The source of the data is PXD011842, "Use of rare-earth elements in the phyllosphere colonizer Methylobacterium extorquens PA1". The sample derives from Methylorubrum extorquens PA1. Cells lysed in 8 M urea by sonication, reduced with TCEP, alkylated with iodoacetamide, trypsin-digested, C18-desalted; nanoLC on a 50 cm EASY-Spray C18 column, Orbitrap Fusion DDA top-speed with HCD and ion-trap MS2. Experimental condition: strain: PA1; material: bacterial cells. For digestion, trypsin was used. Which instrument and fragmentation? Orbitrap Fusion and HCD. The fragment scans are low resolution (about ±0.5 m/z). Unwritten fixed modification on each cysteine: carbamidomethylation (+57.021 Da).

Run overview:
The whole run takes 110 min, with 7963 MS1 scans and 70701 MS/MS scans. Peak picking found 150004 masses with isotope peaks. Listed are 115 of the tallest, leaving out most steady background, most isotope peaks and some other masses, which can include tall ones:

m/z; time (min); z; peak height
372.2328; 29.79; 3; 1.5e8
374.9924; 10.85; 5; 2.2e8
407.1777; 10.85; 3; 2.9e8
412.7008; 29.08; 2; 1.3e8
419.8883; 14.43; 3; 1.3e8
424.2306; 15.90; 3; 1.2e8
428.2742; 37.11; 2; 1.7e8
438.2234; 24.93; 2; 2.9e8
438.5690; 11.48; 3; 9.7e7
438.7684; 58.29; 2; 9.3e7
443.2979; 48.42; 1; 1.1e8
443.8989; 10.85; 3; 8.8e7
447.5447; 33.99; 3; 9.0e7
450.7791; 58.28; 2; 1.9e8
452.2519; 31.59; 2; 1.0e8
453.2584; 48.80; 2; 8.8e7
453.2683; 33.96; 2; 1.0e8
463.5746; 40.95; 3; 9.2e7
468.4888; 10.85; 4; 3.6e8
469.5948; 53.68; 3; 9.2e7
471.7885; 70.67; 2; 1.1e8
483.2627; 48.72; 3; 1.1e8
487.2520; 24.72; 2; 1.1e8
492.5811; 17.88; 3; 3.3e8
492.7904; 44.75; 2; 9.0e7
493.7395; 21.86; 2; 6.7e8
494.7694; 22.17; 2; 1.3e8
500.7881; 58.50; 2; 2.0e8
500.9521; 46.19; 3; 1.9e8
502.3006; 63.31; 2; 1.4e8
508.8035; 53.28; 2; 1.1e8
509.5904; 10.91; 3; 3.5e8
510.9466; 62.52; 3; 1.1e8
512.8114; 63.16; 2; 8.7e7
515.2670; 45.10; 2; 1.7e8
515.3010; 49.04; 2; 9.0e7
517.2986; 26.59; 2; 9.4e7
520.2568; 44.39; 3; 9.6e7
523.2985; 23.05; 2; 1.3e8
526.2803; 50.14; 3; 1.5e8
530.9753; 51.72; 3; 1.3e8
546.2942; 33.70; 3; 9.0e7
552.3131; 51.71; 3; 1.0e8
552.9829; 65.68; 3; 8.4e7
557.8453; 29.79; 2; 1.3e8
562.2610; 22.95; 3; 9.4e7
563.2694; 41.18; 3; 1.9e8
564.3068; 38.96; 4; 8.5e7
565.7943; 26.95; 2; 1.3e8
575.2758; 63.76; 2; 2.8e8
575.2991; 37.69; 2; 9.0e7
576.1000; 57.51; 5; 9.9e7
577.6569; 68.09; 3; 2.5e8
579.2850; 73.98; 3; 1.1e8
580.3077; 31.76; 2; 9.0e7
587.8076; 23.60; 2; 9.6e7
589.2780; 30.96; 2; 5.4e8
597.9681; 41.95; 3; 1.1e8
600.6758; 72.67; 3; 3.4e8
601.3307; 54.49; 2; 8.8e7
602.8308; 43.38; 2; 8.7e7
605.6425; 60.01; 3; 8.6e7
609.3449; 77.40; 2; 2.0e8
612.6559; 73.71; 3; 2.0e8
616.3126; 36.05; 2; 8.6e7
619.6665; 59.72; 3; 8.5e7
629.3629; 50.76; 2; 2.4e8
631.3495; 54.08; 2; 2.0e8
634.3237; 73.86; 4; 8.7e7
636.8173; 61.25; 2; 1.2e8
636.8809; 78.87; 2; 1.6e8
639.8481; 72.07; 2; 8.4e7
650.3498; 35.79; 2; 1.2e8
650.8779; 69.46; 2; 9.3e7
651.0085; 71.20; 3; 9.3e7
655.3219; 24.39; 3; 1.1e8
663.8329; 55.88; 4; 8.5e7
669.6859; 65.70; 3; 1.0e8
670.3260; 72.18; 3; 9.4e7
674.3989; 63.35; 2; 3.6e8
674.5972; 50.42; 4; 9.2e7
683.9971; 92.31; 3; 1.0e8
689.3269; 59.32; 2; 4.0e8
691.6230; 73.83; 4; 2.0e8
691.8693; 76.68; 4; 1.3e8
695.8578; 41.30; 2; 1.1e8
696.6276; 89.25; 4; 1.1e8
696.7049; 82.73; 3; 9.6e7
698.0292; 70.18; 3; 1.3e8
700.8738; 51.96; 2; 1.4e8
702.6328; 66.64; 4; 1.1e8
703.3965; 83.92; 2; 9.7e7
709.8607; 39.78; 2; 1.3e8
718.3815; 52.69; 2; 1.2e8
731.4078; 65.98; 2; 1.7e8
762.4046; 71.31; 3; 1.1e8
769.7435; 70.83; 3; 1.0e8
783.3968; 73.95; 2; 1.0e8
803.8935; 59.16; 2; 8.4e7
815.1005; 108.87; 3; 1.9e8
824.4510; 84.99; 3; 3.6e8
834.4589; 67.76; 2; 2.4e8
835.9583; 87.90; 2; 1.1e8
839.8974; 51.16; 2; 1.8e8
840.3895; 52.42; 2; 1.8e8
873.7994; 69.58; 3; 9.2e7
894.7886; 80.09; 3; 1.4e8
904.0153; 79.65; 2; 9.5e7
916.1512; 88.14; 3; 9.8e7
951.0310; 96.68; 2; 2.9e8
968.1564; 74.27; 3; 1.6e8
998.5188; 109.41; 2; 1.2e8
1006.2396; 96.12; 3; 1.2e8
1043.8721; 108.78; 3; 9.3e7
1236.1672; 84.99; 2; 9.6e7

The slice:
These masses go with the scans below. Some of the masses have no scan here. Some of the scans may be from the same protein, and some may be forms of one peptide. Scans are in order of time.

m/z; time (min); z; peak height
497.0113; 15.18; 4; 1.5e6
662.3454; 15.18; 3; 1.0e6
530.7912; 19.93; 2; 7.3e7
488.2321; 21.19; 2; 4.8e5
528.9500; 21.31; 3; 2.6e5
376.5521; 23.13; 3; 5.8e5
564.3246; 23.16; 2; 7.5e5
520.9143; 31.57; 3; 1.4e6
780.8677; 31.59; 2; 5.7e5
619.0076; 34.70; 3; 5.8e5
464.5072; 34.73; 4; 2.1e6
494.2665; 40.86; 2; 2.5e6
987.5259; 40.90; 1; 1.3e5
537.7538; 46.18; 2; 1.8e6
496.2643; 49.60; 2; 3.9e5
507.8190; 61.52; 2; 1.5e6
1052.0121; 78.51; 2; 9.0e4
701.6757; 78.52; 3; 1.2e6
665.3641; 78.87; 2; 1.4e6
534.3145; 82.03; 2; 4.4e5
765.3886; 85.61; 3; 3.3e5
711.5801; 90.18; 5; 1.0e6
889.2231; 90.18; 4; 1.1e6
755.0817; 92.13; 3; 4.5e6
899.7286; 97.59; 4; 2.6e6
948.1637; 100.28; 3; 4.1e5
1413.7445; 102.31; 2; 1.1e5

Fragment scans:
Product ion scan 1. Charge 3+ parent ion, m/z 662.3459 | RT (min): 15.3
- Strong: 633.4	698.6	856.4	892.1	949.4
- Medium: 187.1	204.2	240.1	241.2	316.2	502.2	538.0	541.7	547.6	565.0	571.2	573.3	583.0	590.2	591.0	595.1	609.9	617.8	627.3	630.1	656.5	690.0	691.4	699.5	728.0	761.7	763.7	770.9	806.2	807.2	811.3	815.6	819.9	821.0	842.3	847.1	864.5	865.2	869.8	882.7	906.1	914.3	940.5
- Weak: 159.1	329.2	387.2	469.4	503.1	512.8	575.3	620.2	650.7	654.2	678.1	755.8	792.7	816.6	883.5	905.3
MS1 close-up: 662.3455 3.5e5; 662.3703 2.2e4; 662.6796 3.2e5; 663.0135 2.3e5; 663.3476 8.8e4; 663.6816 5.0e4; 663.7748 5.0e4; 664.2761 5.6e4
Labelled peaks: 204.2 y(2), 590.2 y(6), 864.5 y(16) 2+, 914.3 y(17) 2+, 159.1 b(2), 630.1 b(12) 2+, 698.6 b(13) 2+, 856.4 b(16) 2+, 187.1 y(2)-NH3, 573.3 y(6)-NH3, 240.1 b(3)-H2O, 329.2 y(4)-NH3 or a(4), 656.5 prec-H2O 3+
Best match: ASVVTEQRKSATHPFAANA [0.90]
Source protein: 5,6,7,8-tetrahydromethanopterin hydro-lyase (Mchl_2169, B7KXE2, Methylorubrum extorquens)

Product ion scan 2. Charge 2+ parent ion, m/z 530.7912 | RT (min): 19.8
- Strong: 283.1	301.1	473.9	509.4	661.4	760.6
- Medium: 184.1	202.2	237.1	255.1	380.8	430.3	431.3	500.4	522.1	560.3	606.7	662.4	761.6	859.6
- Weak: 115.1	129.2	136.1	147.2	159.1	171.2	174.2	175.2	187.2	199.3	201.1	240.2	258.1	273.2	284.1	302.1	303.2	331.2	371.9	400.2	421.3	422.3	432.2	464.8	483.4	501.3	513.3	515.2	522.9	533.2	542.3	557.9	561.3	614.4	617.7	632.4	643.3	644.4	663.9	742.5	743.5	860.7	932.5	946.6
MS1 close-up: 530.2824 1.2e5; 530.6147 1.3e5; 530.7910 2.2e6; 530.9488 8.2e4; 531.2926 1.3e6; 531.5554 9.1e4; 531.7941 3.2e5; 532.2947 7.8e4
Labelled peaks: 147.2 y(1), 303.2 y(2), 431.3 y(3), 560.3 y(4), 661.4 y(5), 331.2 y(5) 2+, 760.6 y(6), 380.8 y(6) 2+, 859.6 y(7), 430.3 y(7) 2+, 946.6 y(8), 473.9 y(8) 2+, 115.1 b(1), 202.2 b(2), 301.1 b(3), 400.2 b(4), 501.3 b(5), 129.2 y(1)-H2O, 542.3 y(4)-H2O, 643.3 y(5)-H2O, 644.4 y(5)-NH3, 742.5 y(6)-H2O, 743.5 y(6)-NH3, 184.1 b(2)-H2O, 283.1 b(3)-H2O, 483.4 b(5)-H2O, 174.2 a(2), 273.2 a(3), 522.1 prec-H2O 2+, 432.2 y(3) iso1, 561.3 y(4) iso1, 662.4 y(5) iso1, 761.6 y(6) iso1, 860.7 y(7) iso1
Best match: [Carbamyl]-ASVVTEQRK [0.90]
Source protein: 5,6,7,8-tetrahydromethanopterin hydro-lyase (Mchl_2169, B7KXE2, Methylorubrum extorquens)

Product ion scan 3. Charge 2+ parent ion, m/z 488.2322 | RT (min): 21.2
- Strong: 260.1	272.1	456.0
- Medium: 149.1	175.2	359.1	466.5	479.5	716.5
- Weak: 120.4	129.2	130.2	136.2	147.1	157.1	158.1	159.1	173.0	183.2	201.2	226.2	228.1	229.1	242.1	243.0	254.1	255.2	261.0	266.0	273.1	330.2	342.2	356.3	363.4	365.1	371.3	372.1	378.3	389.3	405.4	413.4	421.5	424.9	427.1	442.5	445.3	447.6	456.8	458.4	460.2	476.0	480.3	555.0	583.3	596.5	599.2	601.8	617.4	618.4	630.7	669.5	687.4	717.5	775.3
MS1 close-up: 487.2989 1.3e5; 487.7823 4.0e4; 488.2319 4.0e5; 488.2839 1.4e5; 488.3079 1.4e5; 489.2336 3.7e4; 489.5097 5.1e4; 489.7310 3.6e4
Labelled peaks: 175.2 y(1), 272.1 y(2), 617.4 y(5), 716.5 y(6), 260.1 b(2), 359.1 b(3), 157.1 y(1)-H2O, 254.1 y(2)-H2O, 255.2 y(2)-NH3, 242.1 b(2)-H2O, 243.0 b(2)-NH3, 342.2 b(3)-NH3, 479.5 prec-H2O 2+, 618.4 y(5) iso1, 717.5 y(6) iso1
Best match: MQVETDPR [0.95]
Source protein: Beta-lactamase family protein (KEC54_25345, A0AAX3WGJ2, Methylorubrum extorquens)

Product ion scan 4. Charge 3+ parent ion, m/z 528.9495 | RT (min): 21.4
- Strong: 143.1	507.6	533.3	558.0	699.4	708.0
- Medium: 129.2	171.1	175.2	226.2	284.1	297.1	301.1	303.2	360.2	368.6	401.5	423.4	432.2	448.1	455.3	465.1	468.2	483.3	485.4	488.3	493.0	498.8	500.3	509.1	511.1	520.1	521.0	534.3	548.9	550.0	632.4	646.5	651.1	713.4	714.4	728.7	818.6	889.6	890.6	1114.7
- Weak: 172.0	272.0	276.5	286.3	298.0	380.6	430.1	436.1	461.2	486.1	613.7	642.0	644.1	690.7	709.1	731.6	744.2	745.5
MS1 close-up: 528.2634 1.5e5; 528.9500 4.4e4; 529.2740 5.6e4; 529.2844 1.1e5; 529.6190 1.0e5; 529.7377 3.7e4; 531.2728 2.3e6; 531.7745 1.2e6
Labelled peaks: 175.2 y(1), 303.2 y(2), 432.2 y(3), 533.3 y(4), 632.4 y(5), 731.6 y(6), 818.6 y(7), 889.6 y(8), 1114.7 y(10), 558.0 y(10) 2+, 651.1 y(12) 2+, 708.0 y(13) 2+, 171.1 b(2), 143.1 a(2), 642.0 b(13) 2+ or y(12)-H2O 2+, 534.3 y(4) iso1, 890.6 y(8) iso1
Best match: AVNGEPKASVVTEQR [0.99]
Source protein: 5,6,7,8-tetrahydromethanopterin hydro-lyase (Mchl_2169, B7KXE2, Methylorubrum extorquens)

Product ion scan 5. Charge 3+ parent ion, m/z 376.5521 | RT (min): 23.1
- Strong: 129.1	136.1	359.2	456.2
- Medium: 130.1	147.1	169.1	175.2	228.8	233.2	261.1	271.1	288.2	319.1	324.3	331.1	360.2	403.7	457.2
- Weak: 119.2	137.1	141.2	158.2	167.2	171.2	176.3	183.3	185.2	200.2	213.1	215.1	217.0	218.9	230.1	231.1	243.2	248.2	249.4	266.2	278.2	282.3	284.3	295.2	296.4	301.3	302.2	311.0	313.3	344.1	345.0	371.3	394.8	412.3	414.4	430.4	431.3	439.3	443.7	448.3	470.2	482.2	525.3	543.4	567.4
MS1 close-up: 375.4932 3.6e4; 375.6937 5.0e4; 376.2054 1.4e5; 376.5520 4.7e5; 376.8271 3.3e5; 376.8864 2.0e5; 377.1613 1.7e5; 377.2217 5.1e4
Labelled peaks: 175.2 y(1), 288.2 y(2), 359.2 y(3), 456.2 y(4), 228.8 y(4) 2+, 200.2 b(2), 313.3 b(3), 543.4 b(5), 271.1 y(2)-NH3, 360.2 y(3) iso1, 457.2 y(4) iso1
Best match: AKLETEPALR [0.99]
Source protein: Beta-lactamase family protein (KEC54_25345, A0AAX3WGJ2, Methylorubrum extorquens)

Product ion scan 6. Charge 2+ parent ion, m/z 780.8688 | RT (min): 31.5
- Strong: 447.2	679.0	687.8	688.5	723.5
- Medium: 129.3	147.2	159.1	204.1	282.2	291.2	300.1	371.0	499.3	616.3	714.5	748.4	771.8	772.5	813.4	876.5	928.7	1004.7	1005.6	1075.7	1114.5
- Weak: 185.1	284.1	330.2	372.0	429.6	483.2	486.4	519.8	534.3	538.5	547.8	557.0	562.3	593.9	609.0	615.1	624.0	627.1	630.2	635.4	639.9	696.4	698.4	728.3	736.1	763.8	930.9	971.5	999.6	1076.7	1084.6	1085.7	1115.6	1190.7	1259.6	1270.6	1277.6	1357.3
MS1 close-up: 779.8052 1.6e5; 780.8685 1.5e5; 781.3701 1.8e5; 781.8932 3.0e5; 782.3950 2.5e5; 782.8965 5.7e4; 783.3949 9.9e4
Labelled peaks: 147.2 y(1), 204.1 y(2), 291.2 y(3), 447.2 y(5), 562.3 y(6), 748.4 y(7), 876.5 y(8), 1004.7 y(9), 1075.7 y(10), 538.5 y(10) 2+, 1190.7 y(11), 1277.6 y(12), 687.8 y(13) 2+, 723.5 y(14) 2+, 284.1 b(3), 486.4 b(5), 813.4 b(8), 999.6 b(9), 1114.5 b(10), 1270.6 b(12), 129.3 y(1)-H2O, 1259.6 y(12)-H2O, 679.0 y(13)-H2O 2+, 714.5 y(14)-H2O 2+, 971.5 a(9), 771.8 prec-H2O 2+, 1076.7 y(10) iso1, 1115.6 b(10) iso1
Best match: DAPSDAKQWDGVSGK [0.99]
Source protein: Ferredoxin (KEC54_21880, A0AAX3WCB5, Methylorubrum extorquens)

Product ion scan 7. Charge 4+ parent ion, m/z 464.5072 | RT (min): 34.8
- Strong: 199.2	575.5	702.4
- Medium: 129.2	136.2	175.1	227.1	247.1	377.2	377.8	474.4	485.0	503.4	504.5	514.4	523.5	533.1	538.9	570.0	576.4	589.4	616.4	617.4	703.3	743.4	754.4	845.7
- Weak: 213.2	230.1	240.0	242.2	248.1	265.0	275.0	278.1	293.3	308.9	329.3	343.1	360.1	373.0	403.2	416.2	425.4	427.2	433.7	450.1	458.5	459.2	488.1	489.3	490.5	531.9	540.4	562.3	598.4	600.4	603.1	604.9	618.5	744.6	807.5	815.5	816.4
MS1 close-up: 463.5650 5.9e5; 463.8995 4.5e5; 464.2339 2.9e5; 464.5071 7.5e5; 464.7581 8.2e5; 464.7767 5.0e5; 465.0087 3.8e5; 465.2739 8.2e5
Labelled peaks: 175.1 y(1), 416.2 y(3), 503.4 y(4), 616.4 y(5), 308.9 y(5) 2+, 373.0 y(6) 2+, 845.7 y(7), 523.5 y(9) 2+, 604.9 y(10) 2+, 743.4 y(12) 2+, 807.5 y(13) 2+, 538.9 y(13) 3+, 242.2 b(2), 598.4 y(5)-H2O, 514.4 y(9)-H2O 2+, 136.2 Imm-Y, 504.5 y(4) iso1
Best match: IQKYNYEATKLSIQR [0.99]
Source protein: 5,6,7,8-tetrahydromethanopterin hydro-lyase (Mchl_2169, B7KXE2, Methylorubrum extorquens)

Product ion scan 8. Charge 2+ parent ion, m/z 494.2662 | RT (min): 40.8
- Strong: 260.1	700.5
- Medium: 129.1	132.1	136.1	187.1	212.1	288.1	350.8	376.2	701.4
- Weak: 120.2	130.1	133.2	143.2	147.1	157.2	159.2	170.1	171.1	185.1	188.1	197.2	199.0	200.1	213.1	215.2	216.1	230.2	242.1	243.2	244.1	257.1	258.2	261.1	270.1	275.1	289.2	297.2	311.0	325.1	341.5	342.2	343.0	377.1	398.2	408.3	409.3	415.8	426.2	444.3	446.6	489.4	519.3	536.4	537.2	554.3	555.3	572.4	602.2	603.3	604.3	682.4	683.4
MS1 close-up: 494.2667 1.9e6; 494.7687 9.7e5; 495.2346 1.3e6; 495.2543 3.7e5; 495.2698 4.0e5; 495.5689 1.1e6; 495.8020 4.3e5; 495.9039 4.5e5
Labelled peaks: 147.1 y(1), 275.1 y(2), 376.2 y(3), 489.4 y(4), 603.3 y(5), 700.5 y(6), 350.8 y(6) 2+, 288.1 b(2), 129.1 y(1)-H2O, 257.1 y(2)-H2O, 258.2 y(2)-NH3, 682.4 y(6)-H2O, 270.1 b(2)-H2O, 260.1 a(2), 159.2 Imm-W, 377.1 y(3) iso1, 604.3 y(5) iso1, 701.4 y(6) iso1
Best match: TWPNITQK [0.99]
Source protein: Ferredoxin (KEC54_21880, A0AAX3WCB5, Methylorubrum extorquens)

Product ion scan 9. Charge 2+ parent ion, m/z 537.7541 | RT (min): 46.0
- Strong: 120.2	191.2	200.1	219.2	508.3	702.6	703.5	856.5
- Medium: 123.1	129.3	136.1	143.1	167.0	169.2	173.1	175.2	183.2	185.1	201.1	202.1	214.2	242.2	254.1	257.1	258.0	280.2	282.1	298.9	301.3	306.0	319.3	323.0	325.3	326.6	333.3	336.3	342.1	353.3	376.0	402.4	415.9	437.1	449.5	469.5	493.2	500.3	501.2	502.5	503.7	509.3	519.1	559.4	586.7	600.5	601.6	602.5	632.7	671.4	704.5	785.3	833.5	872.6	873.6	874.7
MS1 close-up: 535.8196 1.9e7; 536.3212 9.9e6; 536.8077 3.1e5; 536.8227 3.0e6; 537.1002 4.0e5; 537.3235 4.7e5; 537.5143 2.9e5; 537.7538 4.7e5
Labelled peaks: 175.2 y(1), 508.3 y(4), 671.4 y(5), 336.3 y(5) 2+, 856.5 y(7), 219.2 b(2), 191.2 a(2), 785.3 y(6) or b(7), 136.1 Imm-Y, 509.3 y(4) iso1
Best match: FAANYAFDR [0.99]
Source protein: Beta-lactamase family protein (KEC54_25345, A0AAX3WGJ2, Methylorubrum extorquens)

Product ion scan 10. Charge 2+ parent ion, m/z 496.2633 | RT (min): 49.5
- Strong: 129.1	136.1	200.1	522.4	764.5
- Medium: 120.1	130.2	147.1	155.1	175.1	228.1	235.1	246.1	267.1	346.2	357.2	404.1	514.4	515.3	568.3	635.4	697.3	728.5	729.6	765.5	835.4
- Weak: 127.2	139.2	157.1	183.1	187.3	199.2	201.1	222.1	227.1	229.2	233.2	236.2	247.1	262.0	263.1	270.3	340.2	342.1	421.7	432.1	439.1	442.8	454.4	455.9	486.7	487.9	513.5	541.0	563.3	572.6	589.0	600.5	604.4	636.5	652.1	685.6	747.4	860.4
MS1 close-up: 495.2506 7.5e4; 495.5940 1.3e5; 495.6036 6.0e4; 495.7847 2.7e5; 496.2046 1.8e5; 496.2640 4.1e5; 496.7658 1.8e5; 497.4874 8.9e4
Labelled peaks: none made
Best match: unidentified

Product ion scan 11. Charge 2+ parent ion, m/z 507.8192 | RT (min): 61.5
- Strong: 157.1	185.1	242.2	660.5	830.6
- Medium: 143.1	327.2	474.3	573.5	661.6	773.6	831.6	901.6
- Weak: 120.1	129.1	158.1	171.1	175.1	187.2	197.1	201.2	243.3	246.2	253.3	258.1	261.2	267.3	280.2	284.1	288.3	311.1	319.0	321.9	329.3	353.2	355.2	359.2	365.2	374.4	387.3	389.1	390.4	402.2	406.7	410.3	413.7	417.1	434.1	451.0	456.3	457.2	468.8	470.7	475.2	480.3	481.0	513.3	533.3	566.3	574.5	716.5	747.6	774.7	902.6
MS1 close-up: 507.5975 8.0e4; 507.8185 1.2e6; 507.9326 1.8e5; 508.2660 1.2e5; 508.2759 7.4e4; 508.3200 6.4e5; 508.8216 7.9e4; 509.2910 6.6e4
Labelled peaks: 175.1 y(1), 288.3 y(2), 474.3 y(4), 573.5 y(5), 660.5 y(6), 773.6 y(7), 830.6 y(8), 901.6 y(9), 185.1 b(2), 242.2 b(3), 406.7 y(8)-H2O 2+, 327.2 a(4), 157.1 a(2) or y(1)-H2O, 475.2 y(4) iso1, 574.5 y(5) iso1, 661.6 y(6) iso1, 774.7 y(7) iso1, 831.6 y(8) iso1, 902.6 y(9) iso1
Best match: LAGLSVSVLR [0.99]
Source protein: Beta-lactamase family protein (KEC54_25345, A0AAX3WGJ2, Methylorubrum extorquens)

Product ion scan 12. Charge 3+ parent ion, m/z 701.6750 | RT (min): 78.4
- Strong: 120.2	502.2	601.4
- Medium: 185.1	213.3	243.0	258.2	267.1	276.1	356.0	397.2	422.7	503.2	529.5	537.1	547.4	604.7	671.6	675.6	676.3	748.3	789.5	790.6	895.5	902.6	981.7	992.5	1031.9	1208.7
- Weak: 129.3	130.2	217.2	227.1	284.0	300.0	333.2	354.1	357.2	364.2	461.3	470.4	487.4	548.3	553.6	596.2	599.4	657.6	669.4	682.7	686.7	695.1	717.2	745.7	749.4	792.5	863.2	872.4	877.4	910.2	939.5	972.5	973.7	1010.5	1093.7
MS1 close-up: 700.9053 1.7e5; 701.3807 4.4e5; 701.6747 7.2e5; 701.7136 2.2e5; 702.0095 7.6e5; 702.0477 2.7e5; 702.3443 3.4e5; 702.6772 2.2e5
Labelled peaks: 276.1 y(2), 502.2 y(4), 601.4 y(5), 748.3 y(6), 895.5 y(7), 1010.5 y(8), 671.6 y(11) 2+, 227.1 b(2), 364.2 b(3), 461.3 b(4), 992.5 b(9), 1208.7 b(11), 258.2 y(2)-H2O, 669.4 b(12)-H2O 2+, 792.5 b(14)-H2O 2+, 547.4 b(10) 2+ or y(9)-H2O 2+, 604.7 b(11) 2+ or y(10)-H2O 2+, 877.4 b(8) or y(7)-H2O, 120.2 Imm-F, 503.2 y(4) iso1, 749.4 y(6) iso1
Best match: ILHPLGMDDTDFFVPEEK [0.99]
Source protein: Beta-lactamase family protein (KEC54_25345, A0AAX3WGJ2, Methylorubrum extorquens)

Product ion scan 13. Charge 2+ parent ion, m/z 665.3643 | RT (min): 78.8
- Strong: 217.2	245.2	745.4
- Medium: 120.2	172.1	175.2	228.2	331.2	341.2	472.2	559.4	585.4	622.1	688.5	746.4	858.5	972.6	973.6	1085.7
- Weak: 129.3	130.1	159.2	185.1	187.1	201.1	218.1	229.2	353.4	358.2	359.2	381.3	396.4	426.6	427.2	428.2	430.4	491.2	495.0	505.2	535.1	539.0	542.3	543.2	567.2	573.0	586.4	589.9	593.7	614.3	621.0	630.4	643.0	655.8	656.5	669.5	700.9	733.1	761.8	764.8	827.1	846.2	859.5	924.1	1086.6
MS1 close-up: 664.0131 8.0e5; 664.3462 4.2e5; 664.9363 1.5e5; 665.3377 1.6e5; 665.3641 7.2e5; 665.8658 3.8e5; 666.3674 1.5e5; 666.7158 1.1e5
Labelled peaks: 175.2 y(1), 331.2 y(3), 559.4 y(5), 688.5 y(6), 745.4 y(7), 858.5 y(8), 972.6 y(9), 1085.7 y(10), 245.2 b(2), 358.2 b(3), 472.2 b(4), 585.4 b(5), 542.3 y(5)-NH3, 217.2 a(2), 656.5 prec-H2O 2+, 586.4 b(5) iso1, 746.4 y(7) iso1, 859.5 y(8) iso1, 973.6 y(9) iso1, 1086.6 y(10) iso1
Best match: MILNLGELDGVR [0.99]
Source protein: Beta-lactamase family protein (KEC54_25345, A0AAX3WGJ2, Methylorubrum extorquens)

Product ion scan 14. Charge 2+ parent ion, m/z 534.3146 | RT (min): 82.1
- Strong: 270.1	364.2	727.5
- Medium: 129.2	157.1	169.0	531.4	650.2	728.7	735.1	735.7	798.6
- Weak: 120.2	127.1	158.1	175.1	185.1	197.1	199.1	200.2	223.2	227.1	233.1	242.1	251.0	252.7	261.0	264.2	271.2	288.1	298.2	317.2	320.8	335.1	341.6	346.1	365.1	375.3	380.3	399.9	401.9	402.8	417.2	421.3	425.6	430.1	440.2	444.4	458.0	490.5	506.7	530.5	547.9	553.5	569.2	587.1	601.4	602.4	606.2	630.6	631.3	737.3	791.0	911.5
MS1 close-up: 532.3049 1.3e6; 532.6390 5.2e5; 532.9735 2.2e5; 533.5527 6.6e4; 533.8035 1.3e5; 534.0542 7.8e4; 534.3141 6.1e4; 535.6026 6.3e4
Labelled peaks: 798.6 y(8), 911.5 y(9), 270.1 b(2), 440.2 b(4), 569.2 b(5), 227.1 y(2)-NH3, 242.1 a(2), 129.2 a(1) or y(1)-H2O
Best match: RLGLEPGTPK [0.30]
Source protein: Transglycosylase SLT domain-containing protein (KEC54_24560, A0AAX3WDB3, Methylorubrum extorquens), if the peptide is right

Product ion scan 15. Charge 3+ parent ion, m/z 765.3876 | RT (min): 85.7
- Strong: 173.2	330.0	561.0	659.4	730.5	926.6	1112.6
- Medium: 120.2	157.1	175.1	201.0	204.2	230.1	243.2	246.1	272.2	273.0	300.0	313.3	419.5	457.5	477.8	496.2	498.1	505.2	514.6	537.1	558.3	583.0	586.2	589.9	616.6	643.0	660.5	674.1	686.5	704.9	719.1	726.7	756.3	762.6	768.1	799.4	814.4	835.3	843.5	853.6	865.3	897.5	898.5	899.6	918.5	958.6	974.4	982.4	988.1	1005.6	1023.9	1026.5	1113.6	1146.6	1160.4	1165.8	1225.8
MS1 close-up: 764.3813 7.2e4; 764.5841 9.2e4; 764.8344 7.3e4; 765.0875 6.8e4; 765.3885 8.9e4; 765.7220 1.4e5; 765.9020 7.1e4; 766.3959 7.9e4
Labelled peaks: 175.1 y(1), 272.2 y(2), 457.5 y(4), 659.4 y(6), 730.5 y(7), 843.5 y(8), 958.6 y(9), 1112.6 y(11), 1225.8 y(12), 926.6 y(17) 2+, 726.7 b(13) 2+, 157.1 y(1)-H2O, 583.0 b(10)-H2O 2+, 173.2 a(2), 201.0 b(2) or y(3) 2+, 330.0 b(3) or y(6) 2+, 660.5 y(6) iso1, 1113.6 y(11) iso1
Best match: TVELMLMNHLPGDLAAMGQPR [0.99]
Source protein: Beta-lactamase family protein (KEC54_25345, A0AAX3WGJ2, Methylorubrum extorquens)

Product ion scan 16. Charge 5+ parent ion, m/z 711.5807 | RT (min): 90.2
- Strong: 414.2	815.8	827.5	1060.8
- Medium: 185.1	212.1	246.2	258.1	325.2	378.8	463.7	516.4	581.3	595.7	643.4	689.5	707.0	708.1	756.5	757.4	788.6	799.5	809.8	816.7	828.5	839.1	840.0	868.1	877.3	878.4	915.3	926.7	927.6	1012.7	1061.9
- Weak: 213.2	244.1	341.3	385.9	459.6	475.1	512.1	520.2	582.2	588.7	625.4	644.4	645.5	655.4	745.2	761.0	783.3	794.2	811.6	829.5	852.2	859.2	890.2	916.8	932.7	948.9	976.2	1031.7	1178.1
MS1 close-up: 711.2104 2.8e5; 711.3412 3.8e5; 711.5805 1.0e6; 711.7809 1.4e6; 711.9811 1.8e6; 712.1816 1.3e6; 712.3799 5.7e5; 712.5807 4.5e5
Labelled peaks: 246.2 y(2), 475.1 y(4), 689.5 y(6), 788.6 y(7), 1031.7 y(9), 516.4 y(9) 2+, 655.4 y(11) 2+, 868.1 y(15) 2+, 1060.8 y(18) 2+, 745.2 y(19) 3+, 783.3 y(20) 3+, 815.8 y(21) 3+, 839.1 y(22) 3+, 643.4 b(6), 756.5 b(7), 378.8 b(7) 2+, 827.5 b(8), 414.2 b(8) 2+, 926.7 b(9), 463.7 b(9) 2+, 625.4 b(6)-H2O, 644.4 b(6) iso1, 757.4 b(7) iso1, 828.5 b(8) iso1, 927.6 b(9) iso1
Best match: HGFTSLLAVIAPNLPCKPNTLMFN[Deamidated]KVTINDAR [0.90]
Source protein: 5,6,7,8-tetrahydromethanopterin hydro-lyase (Mchl_2169, B7KXE2, Methylorubrum extorquens)

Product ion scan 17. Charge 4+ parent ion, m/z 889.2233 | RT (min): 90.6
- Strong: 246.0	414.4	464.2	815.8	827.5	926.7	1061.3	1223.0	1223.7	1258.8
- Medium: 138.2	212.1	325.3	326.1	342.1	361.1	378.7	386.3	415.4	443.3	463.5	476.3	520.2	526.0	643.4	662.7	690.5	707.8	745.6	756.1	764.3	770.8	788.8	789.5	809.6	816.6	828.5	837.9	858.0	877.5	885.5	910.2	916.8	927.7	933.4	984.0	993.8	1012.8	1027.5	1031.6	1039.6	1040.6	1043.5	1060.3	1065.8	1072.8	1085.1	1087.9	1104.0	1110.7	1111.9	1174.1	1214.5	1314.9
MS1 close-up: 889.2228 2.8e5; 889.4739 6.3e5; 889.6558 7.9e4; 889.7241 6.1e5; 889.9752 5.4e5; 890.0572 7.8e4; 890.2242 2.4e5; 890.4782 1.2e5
The same neutral mass as scan 16, in a different charge state and at about the same time. A modification may sit on another residue here, which would move the fragments between the two sites. The peaks in common include that scan's b(8), b(8) 2+, b(9), b(9) 2+, y(2), y(9), y(18) 2+ and y(21) 3+.
Labelled peaks: 246.0 y(2), 361.1 y(3), 476.3 y(4), 789.5 y(7), 1031.6 y(9), 1060.3 y(18) 2+, 1174.1 y(20) 2+, 1223.0 y(21) 2+, 815.8 y(21) 3+, 1314.9 y(23) 2+, 342.1 b(3), 443.3 b(4), 643.4 b(6), 827.5 b(8), 414.4 b(8) 2+, 926.7 b(9), 464.2 b(9) 2+, 1039.6 b(10), 1110.7 b(11), 828.5 b(8) iso1, 927.7 b(9) iso1, 1040.6 b(10) iso1, 1111.9 b(11) iso1
Best match: HGFTSLLAVIAPNLPCKPNTLMFNKVTIN[Deamidated]DAR [0.95]
Source protein: 5,6,7,8-tetrahydromethanopterin hydro-lyase (Mchl_2169, B7KXE2, Methylorubrum extorquens)

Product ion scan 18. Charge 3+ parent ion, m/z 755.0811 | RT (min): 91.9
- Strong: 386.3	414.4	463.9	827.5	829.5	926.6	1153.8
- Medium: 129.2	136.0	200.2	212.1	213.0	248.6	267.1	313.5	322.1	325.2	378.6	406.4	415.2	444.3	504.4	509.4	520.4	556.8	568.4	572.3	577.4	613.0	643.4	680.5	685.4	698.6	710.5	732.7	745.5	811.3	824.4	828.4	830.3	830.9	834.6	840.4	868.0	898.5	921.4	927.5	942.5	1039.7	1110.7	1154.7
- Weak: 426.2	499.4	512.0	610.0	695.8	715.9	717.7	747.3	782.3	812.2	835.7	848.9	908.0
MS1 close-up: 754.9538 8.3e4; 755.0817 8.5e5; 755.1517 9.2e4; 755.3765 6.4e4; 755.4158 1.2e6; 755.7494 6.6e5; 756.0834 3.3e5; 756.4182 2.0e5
Against scan 17, the neutral mass is about 1290.64 Da lighter. The peaks in common include scan 17's b(6), b(8), b(8) 2+, b(9), b(9) 2+, b(10) and b(11). Moved by the same mass, divided by the ion's charge: that scan's y(21) 2+ to 577.4 (y(10) 2+ here).
Labelled peaks: 444.3 y(4), 572.3 y(5), 829.5 y(7), 942.5 y(8), 1153.8 y(10), 577.4 y(10) 2+, 613.0 y(11) 2+, 811.3 y(15) 2+, 643.4 b(6), 827.5 b(8), 414.4 b(8) 2+, 926.6 b(9), 463.9 b(9) 2+, 1039.7 b(10), 520.4 b(10) 2+, 1110.7 b(11), 898.5 a(9), 828.4 b(8) iso1, 830.3 y(7) iso1, 927.5 b(9) iso1, 1154.7 y(10) iso1
Best match: HGFTSLLAVIAPNLPCKPNTL [0.99]
Source protein: 5,6,7,8-tetrahydromethanopterin hydro-lyase (Mchl_2169, B7KXE2, Methylorubrum extorquens)

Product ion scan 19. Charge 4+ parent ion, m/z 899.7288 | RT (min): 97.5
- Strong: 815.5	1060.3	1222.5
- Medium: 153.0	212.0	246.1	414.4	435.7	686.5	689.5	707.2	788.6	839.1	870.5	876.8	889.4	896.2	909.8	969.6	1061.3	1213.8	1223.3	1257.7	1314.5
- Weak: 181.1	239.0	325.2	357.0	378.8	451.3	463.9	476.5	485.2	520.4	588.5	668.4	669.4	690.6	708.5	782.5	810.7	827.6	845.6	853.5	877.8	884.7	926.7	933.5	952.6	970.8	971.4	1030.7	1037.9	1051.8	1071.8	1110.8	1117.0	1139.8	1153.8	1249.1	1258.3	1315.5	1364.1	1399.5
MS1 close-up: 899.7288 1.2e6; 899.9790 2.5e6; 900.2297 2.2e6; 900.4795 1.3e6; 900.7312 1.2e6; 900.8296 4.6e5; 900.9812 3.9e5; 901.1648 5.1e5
Compared with scan 16, this peptide measures about 42.02 Da heavier. Shared peaks include that scan's y(2), y(6), y(7), y(18) 2+, y(21) 3+ and y(22) 3+. Shifted by that mass, divided by the ion's charge: scan 16's b(9) 2+ to 485.2.
Labelled peaks: 246.1 y(2), 588.5 y(5), 689.5 y(6), 788.6 y(7), 1030.7 y(9), 1060.3 y(18) 2+, 707.2 y(18) 3+, 1117.0 y(19) 2+, 1222.5 y(21) 2+, 815.5 y(21) 3+, 1257.7 y(22) 2+, 839.1 y(22) 3+, 1314.5 y(23) 2+, 876.8 y(23) 3+, 1364.1 y(24) 2+, 909.8 y(24) 3+, 1399.5 y(25) 2+, 933.5 y(25) 3+, 181.1 b(1), 686.5 b(6), 870.5 b(8), 435.7 b(8) 2+, 969.6 b(9), 485.2 b(9) 2+, 1153.8 b(11), 668.4 b(6)-H2O, 153.0 a(1), 690.6 y(6) iso1, 970.8 b(9) iso1
Best match: [Carbamyl]-HGFTSLLAVIAPNLPCKPNTLMFNKVTINDAR [0.70]
Source protein: 5,6,7,8-tetrahydromethanopterin hydro-lyase (Mchl_2169, B7KXE2, Methylorubrum extorquens), if the peptide is right

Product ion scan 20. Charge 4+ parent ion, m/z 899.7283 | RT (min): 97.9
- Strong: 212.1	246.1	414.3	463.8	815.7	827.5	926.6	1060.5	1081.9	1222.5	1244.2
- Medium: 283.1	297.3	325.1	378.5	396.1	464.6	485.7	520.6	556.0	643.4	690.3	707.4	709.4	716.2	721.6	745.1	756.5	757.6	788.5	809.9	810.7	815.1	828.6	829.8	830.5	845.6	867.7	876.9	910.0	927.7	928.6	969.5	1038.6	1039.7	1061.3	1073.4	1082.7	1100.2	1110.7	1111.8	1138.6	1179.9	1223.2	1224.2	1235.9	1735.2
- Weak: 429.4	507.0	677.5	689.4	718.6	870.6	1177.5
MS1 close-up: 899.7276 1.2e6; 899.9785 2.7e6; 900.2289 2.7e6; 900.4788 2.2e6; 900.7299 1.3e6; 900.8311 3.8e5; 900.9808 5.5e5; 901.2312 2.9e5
Labelled peaks: none made
Best match: unknown

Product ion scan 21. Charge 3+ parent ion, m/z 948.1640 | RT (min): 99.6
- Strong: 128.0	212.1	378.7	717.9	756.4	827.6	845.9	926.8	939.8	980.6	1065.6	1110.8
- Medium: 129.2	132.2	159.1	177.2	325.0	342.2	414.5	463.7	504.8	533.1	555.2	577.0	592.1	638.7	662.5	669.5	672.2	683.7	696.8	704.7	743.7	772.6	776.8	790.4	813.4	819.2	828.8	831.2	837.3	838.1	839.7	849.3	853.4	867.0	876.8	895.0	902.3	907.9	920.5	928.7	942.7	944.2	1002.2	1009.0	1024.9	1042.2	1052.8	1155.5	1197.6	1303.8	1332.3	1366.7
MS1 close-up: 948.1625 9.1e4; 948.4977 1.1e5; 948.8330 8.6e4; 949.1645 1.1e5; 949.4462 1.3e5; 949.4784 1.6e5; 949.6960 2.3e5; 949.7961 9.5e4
Labelled peaks: 555.2 y(4), 980.6 y(8), 867.0 y(14) 2+, 1009.0 y(17) 2+, 696.8 y(18) 3+, 342.2 b(3), 378.7 b(7) 2+, 827.6 b(8), 414.5 b(8) 2+, 926.8 b(9), 1110.8 b(11), 717.9 b(14) 2+, 177.2 b(2)-H2O, 1303.8 b(13)-H2O
Best match: HGFTSLLAVIAPNLPCK[Carbamyl]PNTLM[Oxidation]FNK [0.40]
Source protein: 5,6,7,8-tetrahydromethanopterin hydro-lyase (Mchl_2169, B7KXE2, Methylorubrum extorquens), if the peptide is right

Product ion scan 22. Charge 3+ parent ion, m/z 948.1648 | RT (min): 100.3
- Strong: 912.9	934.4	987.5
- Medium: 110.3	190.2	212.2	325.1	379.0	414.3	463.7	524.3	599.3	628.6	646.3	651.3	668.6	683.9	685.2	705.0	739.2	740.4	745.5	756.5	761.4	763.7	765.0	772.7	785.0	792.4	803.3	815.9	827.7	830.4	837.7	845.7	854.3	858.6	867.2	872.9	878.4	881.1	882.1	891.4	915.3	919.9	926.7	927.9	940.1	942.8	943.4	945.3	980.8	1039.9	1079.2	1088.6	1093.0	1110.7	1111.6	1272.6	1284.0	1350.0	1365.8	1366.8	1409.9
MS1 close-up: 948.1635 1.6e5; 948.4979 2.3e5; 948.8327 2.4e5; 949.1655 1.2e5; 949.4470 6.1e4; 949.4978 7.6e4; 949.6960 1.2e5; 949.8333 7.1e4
Labelled peaks: none made
Best match: no confident match

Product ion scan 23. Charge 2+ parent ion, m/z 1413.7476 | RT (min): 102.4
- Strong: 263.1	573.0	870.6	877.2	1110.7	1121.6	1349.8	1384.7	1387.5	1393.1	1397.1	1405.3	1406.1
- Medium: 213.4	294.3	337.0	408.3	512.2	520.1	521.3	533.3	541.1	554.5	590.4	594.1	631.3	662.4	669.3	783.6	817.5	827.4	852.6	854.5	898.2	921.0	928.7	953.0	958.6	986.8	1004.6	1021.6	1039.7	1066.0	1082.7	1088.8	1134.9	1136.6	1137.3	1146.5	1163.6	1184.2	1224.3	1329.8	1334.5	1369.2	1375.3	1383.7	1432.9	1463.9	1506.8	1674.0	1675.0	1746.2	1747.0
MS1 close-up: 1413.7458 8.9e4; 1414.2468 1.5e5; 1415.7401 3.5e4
Labelled peaks: none made
Best match: no peptide assigned

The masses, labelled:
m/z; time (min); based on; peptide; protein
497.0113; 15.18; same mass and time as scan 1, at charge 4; ASVVTEQRKSATHPFAANA; 5,6,7,8-tetrahydromethanopterin hydro-lyase (B7KXE2)
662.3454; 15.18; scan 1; ASVVTEQRKSATHPFAANA; 5,6,7,8-tetrahydromethanopterin hydro-lyase (B7KXE2)
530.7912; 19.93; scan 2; [Carbamyl]-ASVVTEQRK; 5,6,7,8-tetrahydromethanopterin hydro-lyase (B7KXE2)
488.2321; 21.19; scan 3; MQVETDPR; Beta-lactamase family protein (A0AAX3WGJ2)
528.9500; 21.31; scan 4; AVNGEPKASVVTEQR; 5,6,7,8-tetrahydromethanopterin hydro-lyase (B7KXE2)
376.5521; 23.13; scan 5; AKLETEPALR; Beta-lactamase family protein (A0AAX3WGJ2)
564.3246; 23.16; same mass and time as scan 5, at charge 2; AKLETEPALR; Beta-lactamase family protein (A0AAX3WGJ2)
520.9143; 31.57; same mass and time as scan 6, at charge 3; DAPSDAKQWDGVSGK; Ferredoxin (A0AAX3WCB5)
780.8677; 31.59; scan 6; DAPSDAKQWDGVSGK; Ferredoxin (A0AAX3WCB5)
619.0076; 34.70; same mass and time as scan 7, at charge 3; IQKYNYEATKLSIQR; 5,6,7,8-tetrahydromethanopterin hydro-lyase (B7KXE2)
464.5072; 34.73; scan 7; IQKYNYEATKLSIQR; 5,6,7,8-tetrahydromethanopterin hydro-lyase (B7KXE2)
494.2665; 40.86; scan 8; TWPNITQK; Ferredoxin (A0AAX3WCB5)
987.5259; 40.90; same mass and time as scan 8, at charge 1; TWPNITQK; Ferredoxin (A0AAX3WCB5)
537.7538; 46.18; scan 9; FAANYAFDR; Beta-lactamase family protein (A0AAX3WGJ2)
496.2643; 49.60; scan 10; unknown; -
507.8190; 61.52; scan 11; LAGLSVSVLR; Beta-lactamase family protein (A0AAX3WGJ2)
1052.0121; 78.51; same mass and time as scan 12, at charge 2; ILHPLGMDDTDFFVPEEK; Beta-lactamase family protein (A0AAX3WGJ2)
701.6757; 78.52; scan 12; ILHPLGMDDTDFFVPEEK; Beta-lactamase family protein (A0AAX3WGJ2)
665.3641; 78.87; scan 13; MILNLGELDGVR; Beta-lactamase family protein (A0AAX3WGJ2)
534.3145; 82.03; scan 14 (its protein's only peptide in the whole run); RLGLEPGTPK (only a guess); Transglycosylase SLT domain-containing protein (A0AAX3WDB3), if the peptide is right (rests on one peptide)
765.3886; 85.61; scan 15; TVELMLMNHLPGDLAAMGQPR; Beta-lactamase family protein (A0AAX3WGJ2)
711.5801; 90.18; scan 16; HGFTSLLAVIAPNLPCKPNTLMFN[Deamidated]KVTINDAR; 5,6,7,8-tetrahydromethanopterin hydro-lyase (B7KXE2)
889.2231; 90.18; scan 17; HGFTSLLAVIAPNLPCKPNTLMFNKVTIN[Deamidated]DAR; 5,6,7,8-tetrahydromethanopterin hydro-lyase (B7KXE2)
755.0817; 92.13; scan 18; HGFTSLLAVIAPNLPCKPNTL; 5,6,7,8-tetrahydromethanopterin hydro-lyase (B7KXE2)
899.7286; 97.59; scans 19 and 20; [Carbamyl]-HGFTSLLAVIAPNLPCKPNTLMFNKVTINDAR (uncertain); 5,6,7,8-tetrahydromethanopterin hydro-lyase (B7KXE2), if the peptide is right
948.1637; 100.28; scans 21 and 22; HGFTSLLAVIAPNLPCK[Carbamyl]PNTLM[Oxidation]FNK (only a guess); 5,6,7,8-tetrahydromethanopterin hydro-lyase (B7KXE2), if the peptide is right
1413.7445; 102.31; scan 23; unknown; -

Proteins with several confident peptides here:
- Scans 1, 2, 4, 7, 16, 17 and 18: 6 peptides of 5,6,7,8-tetrahydromethanopterin hydro-lyase (Mchl_2169, B7KXE2, Methylorubrum extorquens). These scans cover residues 47-78 and 130-170 of its 170 residues. Scans 19 and 21 may belong here too.
- Scans 3, 5, 9, 11, 12, 13 and 15: 7 peptides of Beta-lactamase family protein (KEC54_25345, A0AAX3WGJ2, Methylorubrum extorquens). These scans cover residues 1-8, 33-42, 117-126, 217-234, 238-246, 287-298 and 304-324 of its 405 residues.
- Scans 6 and 8: 2 peptides of Ferredoxin (KEC54_21880, A0AAX3WCB5, Methylorubrum extorquens). These scans cover residues 76-83 and 85-99 of its 112 residues.